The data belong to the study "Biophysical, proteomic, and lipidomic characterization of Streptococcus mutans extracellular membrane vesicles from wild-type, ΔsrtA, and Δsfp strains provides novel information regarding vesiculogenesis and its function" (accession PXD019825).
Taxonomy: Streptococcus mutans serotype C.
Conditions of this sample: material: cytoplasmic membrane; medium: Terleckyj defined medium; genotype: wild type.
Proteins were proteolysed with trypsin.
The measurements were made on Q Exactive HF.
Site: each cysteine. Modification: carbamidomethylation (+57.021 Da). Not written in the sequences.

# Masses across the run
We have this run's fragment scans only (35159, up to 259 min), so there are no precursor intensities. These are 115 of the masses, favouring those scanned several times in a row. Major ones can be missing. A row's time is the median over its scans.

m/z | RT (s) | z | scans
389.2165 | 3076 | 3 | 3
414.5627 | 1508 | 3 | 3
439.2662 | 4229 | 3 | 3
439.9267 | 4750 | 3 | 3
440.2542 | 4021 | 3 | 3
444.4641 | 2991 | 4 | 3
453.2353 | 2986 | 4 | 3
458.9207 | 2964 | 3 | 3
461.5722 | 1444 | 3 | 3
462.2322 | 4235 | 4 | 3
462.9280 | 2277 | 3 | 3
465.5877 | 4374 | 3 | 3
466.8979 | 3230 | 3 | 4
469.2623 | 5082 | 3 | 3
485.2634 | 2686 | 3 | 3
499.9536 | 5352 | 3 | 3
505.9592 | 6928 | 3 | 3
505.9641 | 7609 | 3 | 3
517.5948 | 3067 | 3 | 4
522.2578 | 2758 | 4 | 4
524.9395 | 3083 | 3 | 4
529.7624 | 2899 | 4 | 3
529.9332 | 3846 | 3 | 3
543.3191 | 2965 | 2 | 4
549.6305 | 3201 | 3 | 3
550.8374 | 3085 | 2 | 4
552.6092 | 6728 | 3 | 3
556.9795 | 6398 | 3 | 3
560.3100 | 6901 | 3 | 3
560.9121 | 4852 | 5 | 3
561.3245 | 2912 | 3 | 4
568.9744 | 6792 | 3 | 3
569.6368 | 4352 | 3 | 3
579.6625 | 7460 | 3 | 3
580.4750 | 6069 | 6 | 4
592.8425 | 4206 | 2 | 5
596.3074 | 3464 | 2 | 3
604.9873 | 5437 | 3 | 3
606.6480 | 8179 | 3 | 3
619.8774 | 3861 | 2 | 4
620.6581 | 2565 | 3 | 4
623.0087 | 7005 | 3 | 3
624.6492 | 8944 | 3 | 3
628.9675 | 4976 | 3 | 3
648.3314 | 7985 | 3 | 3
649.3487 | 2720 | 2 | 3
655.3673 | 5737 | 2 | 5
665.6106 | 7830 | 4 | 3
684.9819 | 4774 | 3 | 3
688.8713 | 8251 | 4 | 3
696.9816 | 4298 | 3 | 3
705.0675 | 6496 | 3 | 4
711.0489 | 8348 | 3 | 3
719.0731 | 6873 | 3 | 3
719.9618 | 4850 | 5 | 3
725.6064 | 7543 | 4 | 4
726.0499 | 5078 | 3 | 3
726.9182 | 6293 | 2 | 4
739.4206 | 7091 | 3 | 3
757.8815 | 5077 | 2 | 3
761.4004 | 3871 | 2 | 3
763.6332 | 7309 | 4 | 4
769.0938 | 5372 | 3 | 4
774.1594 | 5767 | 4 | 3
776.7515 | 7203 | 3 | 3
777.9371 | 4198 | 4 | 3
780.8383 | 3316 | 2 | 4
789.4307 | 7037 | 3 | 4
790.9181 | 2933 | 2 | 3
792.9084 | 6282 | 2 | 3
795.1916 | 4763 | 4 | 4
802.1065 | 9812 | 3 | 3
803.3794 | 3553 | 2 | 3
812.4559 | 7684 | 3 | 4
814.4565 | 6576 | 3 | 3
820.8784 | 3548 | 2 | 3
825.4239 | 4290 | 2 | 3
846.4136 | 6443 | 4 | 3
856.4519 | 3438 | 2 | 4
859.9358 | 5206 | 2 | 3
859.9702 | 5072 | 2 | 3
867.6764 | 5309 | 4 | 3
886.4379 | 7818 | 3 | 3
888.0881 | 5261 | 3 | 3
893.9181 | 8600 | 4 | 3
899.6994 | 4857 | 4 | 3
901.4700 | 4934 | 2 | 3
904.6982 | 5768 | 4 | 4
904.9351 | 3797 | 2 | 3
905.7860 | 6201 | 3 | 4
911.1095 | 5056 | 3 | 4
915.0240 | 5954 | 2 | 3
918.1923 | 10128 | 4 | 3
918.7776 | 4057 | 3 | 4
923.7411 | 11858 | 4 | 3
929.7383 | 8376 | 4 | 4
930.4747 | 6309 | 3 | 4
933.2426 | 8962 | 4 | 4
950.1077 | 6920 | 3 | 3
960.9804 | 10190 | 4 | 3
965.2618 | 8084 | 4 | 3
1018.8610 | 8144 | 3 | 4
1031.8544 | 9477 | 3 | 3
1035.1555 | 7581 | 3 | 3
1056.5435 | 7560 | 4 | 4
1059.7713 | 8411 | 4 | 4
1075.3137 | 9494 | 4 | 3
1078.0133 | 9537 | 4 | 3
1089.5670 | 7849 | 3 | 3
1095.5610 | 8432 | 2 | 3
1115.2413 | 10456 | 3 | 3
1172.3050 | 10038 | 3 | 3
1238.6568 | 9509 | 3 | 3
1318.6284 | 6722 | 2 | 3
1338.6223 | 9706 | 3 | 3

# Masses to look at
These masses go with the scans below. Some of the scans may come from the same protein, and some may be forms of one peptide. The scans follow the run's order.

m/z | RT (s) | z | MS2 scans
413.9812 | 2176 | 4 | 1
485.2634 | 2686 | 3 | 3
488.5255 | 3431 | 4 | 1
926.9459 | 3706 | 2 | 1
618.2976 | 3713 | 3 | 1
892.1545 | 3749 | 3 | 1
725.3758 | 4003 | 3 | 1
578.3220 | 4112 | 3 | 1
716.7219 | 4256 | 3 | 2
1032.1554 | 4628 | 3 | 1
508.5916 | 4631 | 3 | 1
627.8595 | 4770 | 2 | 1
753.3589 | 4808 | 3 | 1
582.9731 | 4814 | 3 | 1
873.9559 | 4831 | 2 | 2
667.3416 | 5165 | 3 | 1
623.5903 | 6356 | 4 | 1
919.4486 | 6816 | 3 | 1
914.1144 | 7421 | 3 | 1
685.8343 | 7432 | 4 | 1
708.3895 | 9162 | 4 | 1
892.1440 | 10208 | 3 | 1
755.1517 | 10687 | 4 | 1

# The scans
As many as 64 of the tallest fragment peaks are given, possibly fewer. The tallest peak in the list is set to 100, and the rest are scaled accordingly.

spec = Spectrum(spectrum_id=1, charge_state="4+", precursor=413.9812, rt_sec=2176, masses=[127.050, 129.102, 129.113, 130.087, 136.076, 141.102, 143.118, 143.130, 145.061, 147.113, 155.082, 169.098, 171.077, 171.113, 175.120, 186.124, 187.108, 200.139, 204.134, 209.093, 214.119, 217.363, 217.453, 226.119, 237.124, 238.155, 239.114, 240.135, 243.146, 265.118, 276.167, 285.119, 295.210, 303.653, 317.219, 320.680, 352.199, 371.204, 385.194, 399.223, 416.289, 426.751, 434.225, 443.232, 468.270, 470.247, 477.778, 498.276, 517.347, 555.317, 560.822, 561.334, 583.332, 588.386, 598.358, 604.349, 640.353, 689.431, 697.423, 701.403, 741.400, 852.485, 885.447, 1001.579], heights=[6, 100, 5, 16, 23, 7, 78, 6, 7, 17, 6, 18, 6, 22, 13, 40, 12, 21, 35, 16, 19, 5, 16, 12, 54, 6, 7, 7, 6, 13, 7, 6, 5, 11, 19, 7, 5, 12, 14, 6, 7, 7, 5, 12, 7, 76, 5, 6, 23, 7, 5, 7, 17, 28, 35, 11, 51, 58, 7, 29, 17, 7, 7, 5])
Candidates: {"AKIGIDVAGSTGIGHTR": "99%"}
Protein: Glutamine--fructose-6-phosphate aminotransferase [isomerizing] (glmS, Q8DTY0)
Explained peaks: 129.11 = immonium R, 175.12 = y1, 200.14 = b2, 214.12 = y6 3+, 276.17 = y2, 295.21 = b3-H2O, 320.68 = y6 2+, 371.20 = y7 2+, 399.22 = int(IGID), 434.23 = y9-H2O 2+, 443.23 = y9 2+, 470.25 = y4, 498.28 = b11-H2O 2+, 583.33 = y5, 598.36 = b6, 640.35 = y6, 697.42 = b7, 741.40 = y7, 885.45 = y9
Probable second peptide in the scan: AVNKVNVSLHTAKPGMVIGK, 5+, precursor 413.44. Ions: 147.11 = y1, 171.11 = b2, 204.13 = y2, 317.22 = y3, 416.29 = y4, 604.35 = y6, 701.40 = y7, 1001.58 = y10

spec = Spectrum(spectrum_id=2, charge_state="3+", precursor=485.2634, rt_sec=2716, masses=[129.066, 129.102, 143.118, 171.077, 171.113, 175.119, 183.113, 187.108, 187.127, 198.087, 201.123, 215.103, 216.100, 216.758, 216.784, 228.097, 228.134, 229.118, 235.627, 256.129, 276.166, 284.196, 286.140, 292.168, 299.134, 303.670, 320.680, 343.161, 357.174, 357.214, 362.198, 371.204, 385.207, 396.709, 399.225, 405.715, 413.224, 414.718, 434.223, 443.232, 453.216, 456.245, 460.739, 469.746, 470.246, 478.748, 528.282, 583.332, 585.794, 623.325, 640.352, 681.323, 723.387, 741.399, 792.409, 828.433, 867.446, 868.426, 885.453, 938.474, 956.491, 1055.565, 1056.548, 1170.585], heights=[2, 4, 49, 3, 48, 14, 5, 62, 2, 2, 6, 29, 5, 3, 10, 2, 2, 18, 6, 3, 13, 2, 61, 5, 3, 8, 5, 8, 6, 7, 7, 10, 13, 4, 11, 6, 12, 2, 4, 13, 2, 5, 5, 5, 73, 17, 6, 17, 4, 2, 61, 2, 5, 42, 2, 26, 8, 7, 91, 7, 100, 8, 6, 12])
Compared with scan 1, the neutral mass is about 199.13 Da lighter. Recurring here: that scan's y4, y5, y6, y6 2+, y7, y7 2+, y9 and y9 2+. Shifted by that mass: that scan's b6 to 399.23 (b4 here).
Candidates: {"IGIDVAGSTGIGHTR": "99%"}
Protein: Glutamine--fructose-6-phosphate aminotransferase [isomerizing] (glmS, Q8DTY0)
Explained peaks: 129.07 = int(AG), 143.12 = a2, 171.11 = b2, 175.12 = y1, 187.11 = int(DV-CO), 198.09 = int(AGS-H2O), 201.12 = int(ID-CO), 215.10 = int(DV), 216.10 = int(AGS), 228.13 = int(VAG), 229.12 = int(ID), 235.63 = y4 2+, 276.17 = y2, 284.20 = b3, 286.14 = int(GID), 292.17 = y5 2+, 320.68 = y6 2+, 343.16 = int(DVAG), 362.20 = y7-H2O 2+, 371.20 = y7 2+, 385.21 = int(GIDV), 399.23 = b4, 405.72 = y8-H2O 2+, 413.22 = y3, 414.72 = y8 2+, 434.22 = y9-H2O 2+, 443.23 = y9 2+, 453.22 = y4-NH3, 469.75 = y10-H2O 2+, 470.25 = y4, 478.75 = y10 2+, 528.28 = y11 2+, 583.33 = y5, 585.79 = y12 2+, 623.33 = y6-NH3, 640.35 = y6, 723.39 = y7-H2O, 741.40 = y7, 828.43 = y8, 867.45 = y9-H2O, 868.43 = y9-NH3, 885.45 = y9, 938.47 = y10-H2O, 956.49 = y10, 1055.57 = y11, 1170.59 = y12

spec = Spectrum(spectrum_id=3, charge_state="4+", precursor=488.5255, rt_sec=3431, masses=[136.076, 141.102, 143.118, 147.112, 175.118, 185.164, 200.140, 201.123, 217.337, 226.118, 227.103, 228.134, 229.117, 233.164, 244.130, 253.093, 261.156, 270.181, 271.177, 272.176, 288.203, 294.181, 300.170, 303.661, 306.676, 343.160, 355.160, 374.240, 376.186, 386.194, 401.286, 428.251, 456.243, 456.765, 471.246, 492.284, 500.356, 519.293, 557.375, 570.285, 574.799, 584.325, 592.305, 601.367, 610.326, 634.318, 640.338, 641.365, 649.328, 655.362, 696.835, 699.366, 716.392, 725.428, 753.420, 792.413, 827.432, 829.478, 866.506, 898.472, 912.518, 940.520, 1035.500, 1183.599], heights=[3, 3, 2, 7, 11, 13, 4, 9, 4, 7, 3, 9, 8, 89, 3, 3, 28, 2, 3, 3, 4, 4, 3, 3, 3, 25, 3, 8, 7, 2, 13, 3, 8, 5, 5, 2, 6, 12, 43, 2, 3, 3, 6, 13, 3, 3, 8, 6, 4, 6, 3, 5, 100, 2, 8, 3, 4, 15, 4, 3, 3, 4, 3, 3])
Candidates: {"VLPGRDTLILTHDPQFK picked at isotope +1": "55%", "other": "45%"}
Protein: Dihydrofolate reductase (IGS65_003465, A0AAX1K4C8), if the peptide is right
Explained peaks: 147.11 = y1, 185.16 = a2, 294.18 = y2, 386.19 = y6 2+, 519.29 = y4, 634.32 = y5, 640.34 = int(PGRDTL), 716.39 = b13 2+

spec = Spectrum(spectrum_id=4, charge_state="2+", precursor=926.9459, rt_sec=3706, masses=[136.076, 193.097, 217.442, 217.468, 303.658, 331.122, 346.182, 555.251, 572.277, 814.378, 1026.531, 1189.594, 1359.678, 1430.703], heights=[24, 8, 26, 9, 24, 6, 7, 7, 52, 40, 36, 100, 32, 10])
Candidates: {"GYDSAGIYVINQPENGR": "90%"}
Protein: Glutamine--fructose-6-phosphate aminotransferase [isomerizing] (glmS, Q8DTY0)
Explained peaks: 136.08 = immonium Y, 193.10 = a2, 331.12 = int(DSAG), 346.18 = y3, 555.25 = y5-NH3, 572.28 = y5, 814.38 = y7, 1026.53 = y9, 1189.59 = y10

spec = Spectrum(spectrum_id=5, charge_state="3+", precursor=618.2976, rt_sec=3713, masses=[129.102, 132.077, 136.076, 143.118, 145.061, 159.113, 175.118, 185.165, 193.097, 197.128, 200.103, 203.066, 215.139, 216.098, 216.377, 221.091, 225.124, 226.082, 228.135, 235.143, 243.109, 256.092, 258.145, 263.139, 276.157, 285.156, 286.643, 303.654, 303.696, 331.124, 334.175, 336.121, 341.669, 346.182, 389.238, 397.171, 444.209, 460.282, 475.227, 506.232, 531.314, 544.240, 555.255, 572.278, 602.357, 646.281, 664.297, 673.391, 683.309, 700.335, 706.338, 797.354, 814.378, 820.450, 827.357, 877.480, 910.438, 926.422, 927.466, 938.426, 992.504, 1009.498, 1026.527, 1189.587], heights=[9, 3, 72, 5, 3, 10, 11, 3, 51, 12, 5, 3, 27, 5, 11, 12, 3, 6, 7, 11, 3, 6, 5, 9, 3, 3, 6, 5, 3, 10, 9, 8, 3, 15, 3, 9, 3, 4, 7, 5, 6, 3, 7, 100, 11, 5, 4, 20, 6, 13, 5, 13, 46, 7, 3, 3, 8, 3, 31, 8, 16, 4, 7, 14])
Same neutral mass as scan 4, at another charge and at about the same time. Shared peaks include scan 4's y3, y5, y7, y9 and y10.
Candidates: {"GYDSAGIYVINQPENGR": "99%"}
Protein: Glutamine--fructose-6-phosphate aminotransferase [isomerizing] (glmS, Q8DTY0)
Explained peaks: 136.08 = immonium Y, 175.12 = y1, 193.10 = a2, 203.07 = int(DS), 216.10 = int(SAG), 221.09 = b2, 228.14 = int(IN), 235.14 = int(YV-CO), 243.11 = int(NQ), 263.14 = int(YV), 286.64 = y5 2+, 331.12 = int(DSAG), 334.18 = int(GIY), 336.12 = b3, 341.67 = y6-H2O 2+, 346.18 = y3, 475.23 = y4, 555.26 = y5-NH3, 572.28 = y5, 646.28 = b7-H2O, 664.30 = b7, 683.31 = y6-NH3, 700.34 = y6, 797.35 = y7-NH3, 814.38 = y7, 827.36 = b8, 910.44 = y8-NH3, 926.42 = b9, 927.47 = y8, 1009.50 = y9-NH3, 1026.53 = y9, 1189.59 = y10

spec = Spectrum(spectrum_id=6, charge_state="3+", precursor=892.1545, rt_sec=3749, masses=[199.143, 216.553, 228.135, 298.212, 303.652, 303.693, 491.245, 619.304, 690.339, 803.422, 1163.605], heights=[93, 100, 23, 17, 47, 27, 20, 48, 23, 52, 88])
Candidates: {"VVVQLKEEKEQTVGGFVLAGASQEK picked at isotope +1": "90%"}
Protein: Co-chaperonin GroES (groES, A0AAX1K352)
Explained peaks: 199.14 = b2, 228.14 = int(VQ), 298.21 = b3, 491.25 = y4, 619.30 = y6, 690.34 = y7, 803.42 = y8, 1163.61 = y12

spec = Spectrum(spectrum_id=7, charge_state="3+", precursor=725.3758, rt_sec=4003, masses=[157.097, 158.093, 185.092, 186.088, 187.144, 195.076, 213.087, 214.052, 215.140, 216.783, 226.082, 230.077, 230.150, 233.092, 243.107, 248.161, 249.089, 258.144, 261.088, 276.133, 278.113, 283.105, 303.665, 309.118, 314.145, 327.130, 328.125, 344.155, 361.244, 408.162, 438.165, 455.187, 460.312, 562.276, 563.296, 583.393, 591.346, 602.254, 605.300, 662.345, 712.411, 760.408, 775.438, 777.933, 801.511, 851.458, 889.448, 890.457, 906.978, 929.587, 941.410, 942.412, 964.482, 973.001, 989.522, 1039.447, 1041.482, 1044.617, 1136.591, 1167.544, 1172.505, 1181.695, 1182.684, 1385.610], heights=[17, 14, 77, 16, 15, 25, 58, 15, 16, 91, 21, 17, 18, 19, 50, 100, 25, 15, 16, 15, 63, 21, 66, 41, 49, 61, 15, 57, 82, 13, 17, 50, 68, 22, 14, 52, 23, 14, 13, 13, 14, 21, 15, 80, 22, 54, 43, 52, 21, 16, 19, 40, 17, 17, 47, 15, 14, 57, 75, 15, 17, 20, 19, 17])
Candidates: {"ETNQFMEIHDKELVVLTK": "99%"}
Protein: Glutamine--fructose-6-phosphate aminotransferase [isomerizing] (glmS, Q8DTY0)
Explained peaks: 213.09 = b2-H2O, 230.15 = y2-H2O, 248.16 = y2, 327.13 = b3-H2O, 344.16 = int(TNQ), 361.24 = y3, 455.19 = b4-H2O, 460.31 = y4, 591.35 = y10 2+, 602.25 = b5-H2O, 712.41 = y12 2+, 777.93 = y13 2+, 801.51 = y7, 851.46 = y14 2+, 906.98 = y15-NH3 2+, 929.59 = y8, 1044.62 = y9, 1181.70 = y10

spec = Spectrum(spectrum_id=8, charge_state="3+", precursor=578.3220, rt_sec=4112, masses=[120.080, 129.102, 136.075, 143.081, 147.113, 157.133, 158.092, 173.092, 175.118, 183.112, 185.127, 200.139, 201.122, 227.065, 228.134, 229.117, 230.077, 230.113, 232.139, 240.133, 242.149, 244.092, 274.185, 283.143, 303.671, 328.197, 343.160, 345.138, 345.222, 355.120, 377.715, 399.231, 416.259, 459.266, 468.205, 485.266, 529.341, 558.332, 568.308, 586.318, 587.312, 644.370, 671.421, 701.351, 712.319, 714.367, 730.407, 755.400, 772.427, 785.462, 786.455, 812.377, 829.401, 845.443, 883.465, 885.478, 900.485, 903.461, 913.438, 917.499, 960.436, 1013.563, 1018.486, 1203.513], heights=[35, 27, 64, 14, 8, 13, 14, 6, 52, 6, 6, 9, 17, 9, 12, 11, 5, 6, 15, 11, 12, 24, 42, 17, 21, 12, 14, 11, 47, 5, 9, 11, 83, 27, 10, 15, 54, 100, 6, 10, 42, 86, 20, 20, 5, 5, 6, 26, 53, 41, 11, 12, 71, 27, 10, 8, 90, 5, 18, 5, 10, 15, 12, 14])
Candidates: {"EKNVLYVALNPTDVR picked at isotope +2": "70%", "other": "30%"}
Protein: YitT family protein (IGS65_007270, A0AAX1K177), if the peptide is right
Explained peaks: 136.08 = immonium Y, 158.09 = y1-NH3, 175.12 = y1, 240.13 = b2-H2O, 274.19 = y2, 459.27 = b8 2+, 587.31 = y5, 701.35 = y6, 885.48 = y8, 900.49 = b8-NH3, 917.50 = b8, 1013.56 = b9-NH3

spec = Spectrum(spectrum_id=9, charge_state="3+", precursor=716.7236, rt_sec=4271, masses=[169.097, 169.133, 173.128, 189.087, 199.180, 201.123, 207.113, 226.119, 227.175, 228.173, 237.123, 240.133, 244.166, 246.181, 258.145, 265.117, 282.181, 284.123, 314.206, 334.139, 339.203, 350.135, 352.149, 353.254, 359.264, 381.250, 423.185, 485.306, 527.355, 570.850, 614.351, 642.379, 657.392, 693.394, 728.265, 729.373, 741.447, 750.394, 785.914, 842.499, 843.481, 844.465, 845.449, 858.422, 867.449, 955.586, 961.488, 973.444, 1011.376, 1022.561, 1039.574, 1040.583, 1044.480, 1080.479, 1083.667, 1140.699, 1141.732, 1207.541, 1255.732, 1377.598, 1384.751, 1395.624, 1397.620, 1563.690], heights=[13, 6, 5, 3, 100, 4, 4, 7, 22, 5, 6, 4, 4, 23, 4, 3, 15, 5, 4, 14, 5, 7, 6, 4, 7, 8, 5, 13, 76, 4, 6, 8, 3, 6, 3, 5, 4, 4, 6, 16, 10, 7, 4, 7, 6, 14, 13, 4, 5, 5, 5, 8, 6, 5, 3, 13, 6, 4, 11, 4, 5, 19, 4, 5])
Candidates: {"LISTYADEN[Deamidated]GKLTVDPAIVK": "99%"}
Protein: Glutamine--fructose-6-phosphate aminotransferase [isomerizing] (glmS, Q8DTY0) (or a close relative)
Explained peaks: 169.10 = int(PA), 173.13 = int(IS-CO), 189.09 = int(ST), 199.18 = a2, 201.12 = int(IS), 227.18 = b2, 237.12 = int(TY-CO), 246.18 = y2, 265.12 = int(TY), 282.18 = int(PAI), 284.12 = int(DPA), 314.21 = b3, 334.14 = int(STY-H2O), 350.14 = int(YAD), 352.15 = int(STY), 359.26 = y3, 381.25 = int(PAIV), 423.19 = int(STYA), 527.36 = y5, 570.85 = y11 2+, 642.38 = y6, 741.45 = y7, 750.39 = y14 2+, 785.91 = y15 2+, 842.50 = y8, 867.45 = y16 2+, 955.59 = y9, 961.49 = y18 2+, 1083.67 = y10, 1140.70 = y11, 1255.73 = y12, 1384.75 = y13

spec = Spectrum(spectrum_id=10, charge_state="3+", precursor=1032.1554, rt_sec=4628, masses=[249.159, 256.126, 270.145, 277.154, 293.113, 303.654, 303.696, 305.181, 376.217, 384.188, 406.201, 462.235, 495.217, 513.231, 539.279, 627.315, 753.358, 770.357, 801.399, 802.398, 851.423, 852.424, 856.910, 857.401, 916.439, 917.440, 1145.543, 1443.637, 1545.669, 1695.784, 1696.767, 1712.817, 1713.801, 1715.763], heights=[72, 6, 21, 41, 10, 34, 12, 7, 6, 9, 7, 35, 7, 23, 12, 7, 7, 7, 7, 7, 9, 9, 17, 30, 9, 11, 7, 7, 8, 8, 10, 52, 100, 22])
Candidates: none found

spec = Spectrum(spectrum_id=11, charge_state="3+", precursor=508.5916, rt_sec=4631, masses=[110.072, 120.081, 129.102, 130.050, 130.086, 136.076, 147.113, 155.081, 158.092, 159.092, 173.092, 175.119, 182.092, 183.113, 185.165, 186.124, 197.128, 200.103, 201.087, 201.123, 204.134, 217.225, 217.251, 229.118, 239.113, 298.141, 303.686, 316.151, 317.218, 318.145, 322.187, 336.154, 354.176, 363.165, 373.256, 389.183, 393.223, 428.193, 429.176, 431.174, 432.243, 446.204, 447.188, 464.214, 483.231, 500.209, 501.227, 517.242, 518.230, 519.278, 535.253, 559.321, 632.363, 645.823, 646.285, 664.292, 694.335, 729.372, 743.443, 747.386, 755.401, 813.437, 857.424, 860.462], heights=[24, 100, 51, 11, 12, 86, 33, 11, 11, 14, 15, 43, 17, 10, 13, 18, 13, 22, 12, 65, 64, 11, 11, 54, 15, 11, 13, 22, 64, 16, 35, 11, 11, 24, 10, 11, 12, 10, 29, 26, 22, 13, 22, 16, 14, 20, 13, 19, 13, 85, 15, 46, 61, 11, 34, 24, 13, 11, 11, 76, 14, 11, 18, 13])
Candidates: {"QAYTAELDLSDIGK": "99%"}
Protein: Glutamine--fructose-6-phosphate aminotransferase [isomerizing] (glmS, Q8DTY0)
Explained peaks: 129.10 = y1-H2O, 130.09 = y1-NH3, 136.08 = immonium Y, 147.11 = y1, 155.08 = int(TA-H2O), 173.09 = int(TA), 182.09 = b2-H2O, 183.11 = int(LS-H2O), 186.12 = y2-H2O, 200.10 = b2, 201.09 = int(AE), 201.12 = int(LS), 204.13 = y2, 229.12 = int(LD), 298.14 = int(DLS-H2O), 316.15 = int(DLS), 317.22 = y3, 318.15 = int(AYT-H2O), 336.15 = int(AYT), 363.17 = b3, 431.17 = int(DLSD), 432.24 = y4, 446.20 = b4-H2O, 447.19 = b4-NH3, 464.21 = b4, 517.24 = b5-H2O, 518.23 = b5-NH3, 519.28 = y5, 535.25 = b5, 632.36 = y6, 646.29 = b6-H2O, 664.29 = b6, 729.37 = y7-H2O, 747.39 = y7, 860.46 = y8

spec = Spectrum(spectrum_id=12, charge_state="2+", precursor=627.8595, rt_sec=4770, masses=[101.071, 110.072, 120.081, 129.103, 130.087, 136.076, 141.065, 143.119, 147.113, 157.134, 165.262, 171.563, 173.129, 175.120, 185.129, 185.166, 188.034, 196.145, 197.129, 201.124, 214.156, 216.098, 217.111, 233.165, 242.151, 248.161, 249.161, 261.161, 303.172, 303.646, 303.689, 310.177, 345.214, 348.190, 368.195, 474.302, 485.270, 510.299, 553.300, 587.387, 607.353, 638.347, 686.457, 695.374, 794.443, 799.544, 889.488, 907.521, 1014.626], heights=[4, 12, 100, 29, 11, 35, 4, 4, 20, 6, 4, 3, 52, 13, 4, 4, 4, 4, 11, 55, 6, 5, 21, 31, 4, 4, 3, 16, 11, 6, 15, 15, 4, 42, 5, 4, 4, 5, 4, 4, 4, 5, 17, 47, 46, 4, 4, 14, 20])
Candidates: {"SLFIVGGASIYK": "99%"}
Protein: Dihydrofolate reductase (IGS65_003465, A0AAX1K4C8)
Explained peaks: 120.08 = immonium F, 129.10 = y1-H2O, 130.09 = y1-NH3, 136.08 = immonium Y, 147.11 = y1, 173.13 = a2, 201.12 = b2, 216.10 = int(GAS), 233.17 = int(LF-CO), 261.16 = int(LF), 310.18 = y2, 348.19 = b3, 510.30 = y4, 638.35 = y6, 695.37 = y7, 794.44 = y8, 907.52 = y9
Probable second peptide in the scan: QLTNLVLVVTR, 2+, precursor 628.39. Ions: 175.12 = y1, 242.15 = b2, 474.30 = y4, 587.39 = y5, 686.46 = y6, 799.54 = y7, 1014.63 = y9

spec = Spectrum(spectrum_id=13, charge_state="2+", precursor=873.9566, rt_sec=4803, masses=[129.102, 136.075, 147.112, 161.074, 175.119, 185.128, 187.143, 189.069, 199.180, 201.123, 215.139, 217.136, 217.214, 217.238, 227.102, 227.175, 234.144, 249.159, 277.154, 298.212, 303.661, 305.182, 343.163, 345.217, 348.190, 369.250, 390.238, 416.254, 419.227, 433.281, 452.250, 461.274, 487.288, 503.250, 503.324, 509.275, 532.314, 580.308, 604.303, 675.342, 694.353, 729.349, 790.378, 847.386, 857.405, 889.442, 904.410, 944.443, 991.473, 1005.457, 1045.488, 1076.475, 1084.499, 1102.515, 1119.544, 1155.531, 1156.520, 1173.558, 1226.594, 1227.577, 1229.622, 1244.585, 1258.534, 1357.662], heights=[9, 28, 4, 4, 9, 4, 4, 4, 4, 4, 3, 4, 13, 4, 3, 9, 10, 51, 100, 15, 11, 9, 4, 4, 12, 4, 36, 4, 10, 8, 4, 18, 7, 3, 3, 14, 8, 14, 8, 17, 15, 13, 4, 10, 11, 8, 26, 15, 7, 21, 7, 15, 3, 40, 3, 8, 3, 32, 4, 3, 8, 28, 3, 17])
Candidates: {"IYILAAGTSYNAGFASK": "99%"}
Protein: Glutamine--fructose-6-phosphate aminotransferase [isomerizing] (glmS, Q8DTY0)
Explained peaks: 129.10 = y1-H2O, 136.08 = immonium Y, 147.11 = y1, 185.13 = int(LA), 199.18 = int(IL-CO), 227.18 = int(IL), 234.14 = y2, 249.16 = a2, 277.15 = b2, 298.21 = int(ILA), 305.18 = y3, 369.25 = int(ILAA), 390.24 = b3, 452.25 = y4, 461.27 = int(YILA), 503.32 = b4, 509.28 = y5, 580.31 = y6, 694.35 = y7, 857.41 = y8, 944.44 = y9, 1045.49 = y10, 1084.50 = y11-H2O, 1102.52 = y11, 1155.53 = y12-H2O, 1156.52 = y12-NH3, 1173.56 = y12, 1226.59 = y13-H2O, 1227.58 = y13-NH3, 1244.59 = y13, 1357.66 = y14
Probable second peptide in the scan: GMSGDELELHTFEVATGGDATAQER, 3+, precursor 874.40. Ions: 175.12 = y1, 189.07 = b2, 604.30 = y5, 675.34 = y6, 847.39 = y8, 904.41 = y9, 1005.46 = y10

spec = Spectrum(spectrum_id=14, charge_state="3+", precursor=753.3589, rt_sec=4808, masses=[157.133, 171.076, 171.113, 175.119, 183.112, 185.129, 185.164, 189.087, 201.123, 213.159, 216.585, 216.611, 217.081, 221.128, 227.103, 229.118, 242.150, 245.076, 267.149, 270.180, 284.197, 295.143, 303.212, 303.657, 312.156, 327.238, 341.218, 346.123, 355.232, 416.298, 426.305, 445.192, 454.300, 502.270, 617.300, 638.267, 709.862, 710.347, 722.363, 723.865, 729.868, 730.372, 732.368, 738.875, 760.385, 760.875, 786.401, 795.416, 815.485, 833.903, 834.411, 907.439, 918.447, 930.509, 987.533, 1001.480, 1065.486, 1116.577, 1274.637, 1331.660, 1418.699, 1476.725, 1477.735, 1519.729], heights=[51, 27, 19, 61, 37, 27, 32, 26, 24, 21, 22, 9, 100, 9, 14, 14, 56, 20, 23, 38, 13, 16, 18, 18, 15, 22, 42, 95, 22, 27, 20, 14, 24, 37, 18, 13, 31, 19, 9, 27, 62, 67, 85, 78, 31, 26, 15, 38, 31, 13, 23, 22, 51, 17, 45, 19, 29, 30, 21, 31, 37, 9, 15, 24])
Candidates: no reliable match

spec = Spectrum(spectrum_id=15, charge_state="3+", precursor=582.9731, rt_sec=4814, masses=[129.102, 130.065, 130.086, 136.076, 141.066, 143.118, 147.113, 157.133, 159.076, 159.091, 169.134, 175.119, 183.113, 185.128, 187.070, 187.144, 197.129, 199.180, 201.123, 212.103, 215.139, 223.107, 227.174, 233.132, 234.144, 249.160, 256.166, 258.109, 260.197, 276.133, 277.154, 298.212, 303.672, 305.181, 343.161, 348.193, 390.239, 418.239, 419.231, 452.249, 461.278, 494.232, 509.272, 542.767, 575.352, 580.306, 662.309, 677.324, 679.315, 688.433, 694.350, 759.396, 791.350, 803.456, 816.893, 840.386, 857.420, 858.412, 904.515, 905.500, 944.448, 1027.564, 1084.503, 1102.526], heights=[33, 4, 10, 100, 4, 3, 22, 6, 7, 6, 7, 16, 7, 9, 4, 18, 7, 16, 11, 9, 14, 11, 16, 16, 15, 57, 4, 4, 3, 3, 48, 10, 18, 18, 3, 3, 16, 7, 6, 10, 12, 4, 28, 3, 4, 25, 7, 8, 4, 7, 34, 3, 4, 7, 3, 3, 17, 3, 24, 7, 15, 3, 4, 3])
Same neutral mass as scan 13, at another charge and at about the same time. Recurring here: that scan's y3, y4, y5, y6, y7, y8, y9 and y11.
Candidates: {"IYILAAGTSYNAGFASK": "99%"}
Protein: Glutamine--fructose-6-phosphate aminotransferase [isomerizing] (glmS, Q8DTY0)
Explained peaks: 129.10 = y1-H2O, 130.09 = y1-NH3, 136.08 = immonium Y, 141.07 = int(GT-H2O), 147.11 = y1, 157.13 = int(LA-CO), 159.08 = int(GT), 185.13 = int(LA), 199.18 = int(IL-CO), 227.17 = int(IL), 234.14 = y2, 249.16 = a2, 256.17 = int(LAA), 276.13 = int(AGF), 277.15 = b2, 298.21 = int(ILA), 305.18 = y3, 390.24 = b3, 452.25 = y4, 461.28 = int(YILA), 509.27 = y5, 580.31 = y6, 677.32 = y7-NH3, 694.35 = y7, 803.46 = b8, 840.39 = y8-NH3, 857.42 = y8, 944.45 = y9, 1084.50 = y11-H2O, 1102.53 = y11
Probable second peptide in the scan: GEAVITEVKGQVTDIEEDAATR, 4+, precursor 583.55. Ions: 175.12 = y1, 187.07 = b2, 258.11 = b3, 418.24 = y4, 662.31 = y6, 791.35 = y7

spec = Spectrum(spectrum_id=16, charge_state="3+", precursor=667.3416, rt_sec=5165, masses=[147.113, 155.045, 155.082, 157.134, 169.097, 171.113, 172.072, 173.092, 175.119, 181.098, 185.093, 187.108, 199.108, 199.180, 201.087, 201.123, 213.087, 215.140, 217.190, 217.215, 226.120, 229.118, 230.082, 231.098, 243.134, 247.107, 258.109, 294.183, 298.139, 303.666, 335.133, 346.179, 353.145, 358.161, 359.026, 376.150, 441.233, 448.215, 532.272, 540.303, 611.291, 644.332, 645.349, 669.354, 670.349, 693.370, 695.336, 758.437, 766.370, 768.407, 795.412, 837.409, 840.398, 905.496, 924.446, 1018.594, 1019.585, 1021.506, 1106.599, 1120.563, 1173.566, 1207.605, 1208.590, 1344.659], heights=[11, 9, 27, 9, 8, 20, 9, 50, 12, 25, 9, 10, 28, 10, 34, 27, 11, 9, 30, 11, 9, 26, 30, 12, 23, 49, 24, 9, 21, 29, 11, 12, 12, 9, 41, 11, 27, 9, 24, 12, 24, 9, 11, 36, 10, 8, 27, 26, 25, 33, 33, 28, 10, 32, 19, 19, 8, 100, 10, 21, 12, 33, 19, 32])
Candidates: {"AEGVSIVHSVPEALSWYR": "90%"}
Protein: Dihydrofolate reductase (IGS65_003465, A0AAX1K4C8)
Explained peaks: 173.09 = a2, 175.12 = y1, 201.09 = b2, 258.11 = b3, 298.14 = int(PEA), 611.29 = y4, 795.41 = y6, 924.45 = y7, 1021.51 = y8, 1120.56 = y9, 1207.61 = y10, 1344.66 = y11

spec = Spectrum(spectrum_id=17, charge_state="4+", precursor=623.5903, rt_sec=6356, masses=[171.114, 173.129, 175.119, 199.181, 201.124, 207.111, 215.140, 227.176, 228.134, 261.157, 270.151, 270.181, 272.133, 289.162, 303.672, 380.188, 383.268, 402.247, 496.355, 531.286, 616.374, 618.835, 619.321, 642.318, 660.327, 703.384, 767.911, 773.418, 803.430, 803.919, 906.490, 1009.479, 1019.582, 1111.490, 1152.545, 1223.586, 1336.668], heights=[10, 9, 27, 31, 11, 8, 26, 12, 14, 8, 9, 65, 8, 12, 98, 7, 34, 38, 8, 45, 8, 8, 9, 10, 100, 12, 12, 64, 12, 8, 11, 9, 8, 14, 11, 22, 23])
Candidates: {"GVLIITDKHEEVAEAILEELNR": "99%"}
Protein: YitT family protein (IGS65_007270, A0AAX1K177)
Explained peaks: 171.11 = int(VA), 175.12 = y1, 199.18 = int(LI-CO), 215.14 = int(IT), 227.18 = int(LI), 228.13 = int(LN), 270.18 = b3, 272.13 = y2-NH3, 289.16 = y2, 383.27 = b4, 402.25 = y3, 496.36 = b5, 531.29 = y4, 642.32 = y5-H2O, 660.33 = y5, 703.38 = b13 2+, 767.91 = b14 2+, 773.42 = y6, 803.43 = b15 2+

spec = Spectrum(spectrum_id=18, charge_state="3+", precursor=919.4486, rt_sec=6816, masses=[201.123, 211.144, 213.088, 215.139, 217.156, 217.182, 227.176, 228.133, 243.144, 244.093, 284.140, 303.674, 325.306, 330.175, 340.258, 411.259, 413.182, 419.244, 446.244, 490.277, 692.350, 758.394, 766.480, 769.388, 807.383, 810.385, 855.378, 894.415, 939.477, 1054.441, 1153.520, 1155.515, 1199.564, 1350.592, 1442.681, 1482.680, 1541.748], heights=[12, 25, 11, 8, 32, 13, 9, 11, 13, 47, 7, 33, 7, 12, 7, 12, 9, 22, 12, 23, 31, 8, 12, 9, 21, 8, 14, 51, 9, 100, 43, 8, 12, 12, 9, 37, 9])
Candidates: {"NKSPLLIGLGEGYNM[Oxidation]VCSDAMAMIR": "90%"}
Protein: Glutamine--fructose-6-phosphate aminotransferase [isomerizing] (glmS, Q8DTY0)
Explained peaks: 211.14 = int(PL), 227.18 = int(LL), 228.13 = int(GLG), 243.14 = b2, 244.09 = int(GEG), 330.18 = b3, 340.26 = int(LLI), 411.26 = int(SPLL), 419.24 = y3, 490.28 = y4, 692.35 = y6, 766.48 = b7, 807.38 = y7, 894.42 = y8, 1054.44 = y9, 1153.52 = y10, 1350.59 = y12-CH4SO

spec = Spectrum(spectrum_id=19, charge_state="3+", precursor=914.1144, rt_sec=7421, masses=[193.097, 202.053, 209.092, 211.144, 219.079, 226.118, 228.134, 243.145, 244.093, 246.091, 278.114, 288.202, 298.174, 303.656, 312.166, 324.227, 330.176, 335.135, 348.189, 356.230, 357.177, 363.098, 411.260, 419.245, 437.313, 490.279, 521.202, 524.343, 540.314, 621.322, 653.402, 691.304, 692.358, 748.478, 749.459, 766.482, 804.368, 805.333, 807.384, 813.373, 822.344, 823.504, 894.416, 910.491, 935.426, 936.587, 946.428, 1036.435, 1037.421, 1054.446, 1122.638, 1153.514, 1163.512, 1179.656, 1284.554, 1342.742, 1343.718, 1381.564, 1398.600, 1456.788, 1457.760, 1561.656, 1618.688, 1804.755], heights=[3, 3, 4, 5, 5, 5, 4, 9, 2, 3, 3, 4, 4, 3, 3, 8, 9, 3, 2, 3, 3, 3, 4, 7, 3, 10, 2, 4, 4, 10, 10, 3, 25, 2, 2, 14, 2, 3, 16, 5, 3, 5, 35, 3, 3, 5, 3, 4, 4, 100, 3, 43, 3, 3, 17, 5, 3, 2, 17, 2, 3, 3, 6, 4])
Compared with scan 18, this peptide measures about 16.00 Da lighter. Shared peaks include scan 18's b7, y3, y4, y6, y7, y8, y9 and y10.
Candidates: {"NKSPLLIGLGEGYNMVCSDAMAMIR": "99%"}
Protein: Glutamine--fructose-6-phosphate aminotransferase [isomerizing] (glmS, Q8DTY0)
Explained peaks: 211.14 = int(PL), 226.12 = b2-NH3, 228.13 = int(GLG), 243.15 = b2, 244.09 = int(GEG), 246.09 = int(NM), 278.11 = int(YN), 288.20 = y2, 298.17 = int(SPL), 312.17 = b3-H2O, 324.23 = int(PLL), 330.18 = b3, 335.14 = int(GYN), 357.18 = int(GLGE), 363.10 = int(CSD), 411.26 = int(SPLL), 419.25 = y3, 437.31 = int(PLLI), 490.28 = y4, 540.31 = b5, 621.32 = y5, 653.40 = b6, 692.36 = y6, 748.48 = b7-H2O, 749.46 = b7-NH3, 766.48 = b7, 807.38 = y7, 823.50 = b8, 894.42 = y8, 936.59 = b9, 1036.44 = y9-H2O, 1037.42 = y9-NH3, 1054.45 = y9, 1153.51 = y10, 1284.55 = y11, 1342.74 = b13, 1381.56 = y12-NH3, 1398.60 = y12, 1456.79 = b14, 1561.66 = y13, 1618.69 = y14, 1804.76 = y16

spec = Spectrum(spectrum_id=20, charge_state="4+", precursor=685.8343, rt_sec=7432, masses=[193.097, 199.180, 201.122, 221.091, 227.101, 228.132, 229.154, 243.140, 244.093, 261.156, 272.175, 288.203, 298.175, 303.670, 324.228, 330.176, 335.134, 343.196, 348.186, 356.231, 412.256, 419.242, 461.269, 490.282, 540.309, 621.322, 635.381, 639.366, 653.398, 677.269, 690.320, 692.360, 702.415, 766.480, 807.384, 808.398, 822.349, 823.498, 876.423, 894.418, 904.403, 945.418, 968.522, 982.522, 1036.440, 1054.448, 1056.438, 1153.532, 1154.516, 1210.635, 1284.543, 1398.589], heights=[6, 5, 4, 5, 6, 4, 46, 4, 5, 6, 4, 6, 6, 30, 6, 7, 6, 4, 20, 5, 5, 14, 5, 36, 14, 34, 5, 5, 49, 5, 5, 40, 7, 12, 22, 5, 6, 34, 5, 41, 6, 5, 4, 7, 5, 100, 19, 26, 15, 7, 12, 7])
The same neutral mass as scan 19, at another charge and at about the same time. Shared peaks include scan 19's y5, y6, y7, y8, y9, y10, y11 and y12.
Candidates: {"NKSPLLIGLGEGYNMVCSDAMAMIR": "90%"}
Protein: Glutamine--fructose-6-phosphate aminotransferase [isomerizing] (glmS, Q8DTY0)
Explained peaks: 193.10 = int(GY-CO), 221.09 = int(GY), 228.13 = int(GLG), 244.09 = int(GEG), 288.20 = y2, 298.18 = int(SPL), 324.23 = int(PLL), 330.18 = b3, 335.13 = int(GYN), 412.26 = b8 2+, 419.24 = y3, 490.28 = y4, 540.31 = b5, 621.32 = y5, 635.38 = b6-H2O, 653.40 = b6, 692.36 = y6, 766.48 = b7, 807.38 = y7, 823.50 = b8, 894.42 = y8, 1036.44 = y9-H2O, 1054.45 = y9, 1153.53 = y10, 1284.54 = y11, 1398.59 = y12

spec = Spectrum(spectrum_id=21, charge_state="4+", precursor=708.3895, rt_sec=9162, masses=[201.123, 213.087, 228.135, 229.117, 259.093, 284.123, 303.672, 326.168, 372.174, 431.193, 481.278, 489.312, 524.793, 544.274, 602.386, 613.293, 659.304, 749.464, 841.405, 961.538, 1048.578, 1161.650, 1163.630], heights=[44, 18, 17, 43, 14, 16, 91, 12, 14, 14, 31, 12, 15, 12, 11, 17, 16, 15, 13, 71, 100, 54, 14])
Candidates: {"LDPDAFISILNVEEIISPDFIVSKR": "90%"}
Protein: YitT family protein (IGS65_007270, A0AAX1K177)
Explained peaks: 201.12 = a2, 213.09 = int(DP), 228.14 = int(LN), 229.12 = b2, 259.09 = int(EE), 284.12 = int(PDA), 326.17 = b3, 372.17 = int(EEI), 431.19 = int(PDAF), 481.28 = y8 2+, 489.31 = y4, 524.79 = y9 2+, 544.27 = int(PDAFI), 659.30 = b6, 749.46 = y6, 841.41 = b8-H2O, 961.54 = y8, 1048.58 = y9, 1161.65 = y10

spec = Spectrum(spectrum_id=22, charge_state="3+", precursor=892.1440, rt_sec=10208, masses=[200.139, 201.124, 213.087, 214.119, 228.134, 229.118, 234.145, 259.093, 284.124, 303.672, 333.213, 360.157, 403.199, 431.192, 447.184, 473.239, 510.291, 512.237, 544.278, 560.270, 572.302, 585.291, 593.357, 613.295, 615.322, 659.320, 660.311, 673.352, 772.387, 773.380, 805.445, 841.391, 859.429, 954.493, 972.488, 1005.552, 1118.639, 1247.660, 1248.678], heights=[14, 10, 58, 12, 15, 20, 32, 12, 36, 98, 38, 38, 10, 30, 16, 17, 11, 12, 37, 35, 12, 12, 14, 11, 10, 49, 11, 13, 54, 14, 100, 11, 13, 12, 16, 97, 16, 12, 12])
Relative to scan 21, the neutral mass is about 156.12 Da lighter. Shared peaks include that scan's b2. Moved by the same mass: that scan's y6 to 593.36 (y5 here), y10 to 1005.55 (y9 here).
Candidates: {"LDPDAFISILNVEEIISPDFIVSK": "90%"}
Protein: YitT family protein (IGS65_007270, A0AAX1K177)
Explained peaks: 200.14 = int(LN-CO), 201.12 = a2, 213.09 = int(DP), 214.12 = int(NV), 228.13 = int(LN), 229.12 = b2, 234.15 = y2, 259.09 = int(EE), 284.12 = int(PDA), 333.21 = y3, 360.16 = int(PDF), 431.19 = int(PDAF), 447.18 = int(SPDF), 473.24 = int(PDFI), 512.24 = b5, 544.28 = int(PDAFI), 593.36 = y5, 772.39 = b7, 805.45 = y7, 859.43 = b8, 954.49 = b9-H2O, 972.49 = b9, 1005.55 = y9, 1118.64 = y10

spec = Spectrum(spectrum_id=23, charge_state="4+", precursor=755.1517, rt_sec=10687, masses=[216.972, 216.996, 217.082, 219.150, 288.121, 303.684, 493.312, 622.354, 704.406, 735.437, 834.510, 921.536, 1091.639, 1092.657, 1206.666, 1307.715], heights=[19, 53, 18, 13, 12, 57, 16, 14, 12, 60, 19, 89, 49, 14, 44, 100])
Candidates: {"GETDTEIAVHLIGQFVTDGLSVLEAFKK": "90%"}
Protein: a variant or close relative of Glutamine--fructose-6-phosphate aminotransferase [isomerizing] (glmS, Q8DTY0)
Explained peaks: 217.08 = int(TD), 288.12 = b3, 493.31 = y4, 622.35 = y5, 735.44 = y6, 834.51 = y7, 921.54 = y8, 1091.64 = y10, 1206.67 = y11, 1307.72 = y12

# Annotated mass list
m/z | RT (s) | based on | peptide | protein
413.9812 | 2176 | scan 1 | AKIGIDVAGSTGIGHTR | glmS
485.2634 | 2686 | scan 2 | IGIDVAGSTGIGHTR | glmS
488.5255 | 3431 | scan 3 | VLPGRDTLILTHDPQFK picked at isotope +1 (uncertain) | Dihydrofolate reductase (A0AAX1K4C8), if the peptide is right
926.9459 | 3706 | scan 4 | GYDSAGIYVINQPENGR | glmS
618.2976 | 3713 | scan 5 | GYDSAGIYVINQPENGR | glmS
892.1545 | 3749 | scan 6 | VVVQLKEEKEQTVGGFVLAGASQEK picked at isotope +1 | groES
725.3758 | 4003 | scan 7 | ETNQFMEIHDKELVVLTK | glmS
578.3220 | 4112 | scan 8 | EKNVLYVALNPTDVR picked at isotope +2 (uncertain) | YitT family protein (A0AAX1K177), if the peptide is right
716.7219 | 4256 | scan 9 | LISTYADEN[Deamidated]GKLTVDPAIVK | glmS (or a close relative)
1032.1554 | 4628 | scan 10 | no label | -
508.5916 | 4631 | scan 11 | QAYTAELDLSDIGK | glmS
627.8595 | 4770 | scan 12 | SLFIVGGASIYK | Dihydrofolate reductase (A0AAX1K4C8)
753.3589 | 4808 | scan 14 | no label | -
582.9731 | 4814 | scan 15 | IYILAAGTSYNAGFASK | glmS
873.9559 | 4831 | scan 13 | IYILAAGTSYNAGFASK | glmS
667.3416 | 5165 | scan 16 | AEGVSIVHSVPEALSWYR | Dihydrofolate reductase (A0AAX1K4C8)
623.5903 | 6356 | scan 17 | GVLIITDKHEEVAEAILEELNR | YitT family protein (A0AAX1K177)
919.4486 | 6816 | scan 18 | NKSPLLIGLGEGYNM[Oxidation]VCSDAMAMIR | glmS
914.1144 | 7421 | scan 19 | NKSPLLIGLGEGYNMVCSDAMAMIR | glmS
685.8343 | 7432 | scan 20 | NKSPLLIGLGEGYNMVCSDAMAMIR | glmS
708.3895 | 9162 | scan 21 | LDPDAFISILNVEEIISPDFIVSKR | YitT family protein (A0AAX1K177)
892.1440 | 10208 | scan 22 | LDPDAFISILNVEEIISPDFIVSK | YitT family protein (A0AAX1K177)
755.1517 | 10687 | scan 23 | GETDTEIAVHLIGQFVTDGLSVLEAFKK | a variant or close relative of glmS

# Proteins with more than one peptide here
- Scans 1, 2, 4, 5, 7, 9, 11, 13, 15, 18, 19, 20 and 23: 9 peptides of Glutamine--fructose-6-phosphate aminotransferase [isomerizing] (glmS, Q8DTY0) or of its close relatives.
- Scans 12 and 16: 2 peptides of Dihydrofolate reductase (IGS65_003465, A0AAX1K4C8). These scans cover residues 78-95 and 100-111 of its 170 residues. Scan 3 may belong here too.
- Scans 17, 21 and 22: 3 peptides of YitT family protein (IGS65_007270, A0AAX1K177). These scans cover residues 202-223 and 261-285 of its 292 residues. Scan 8 may belong here too.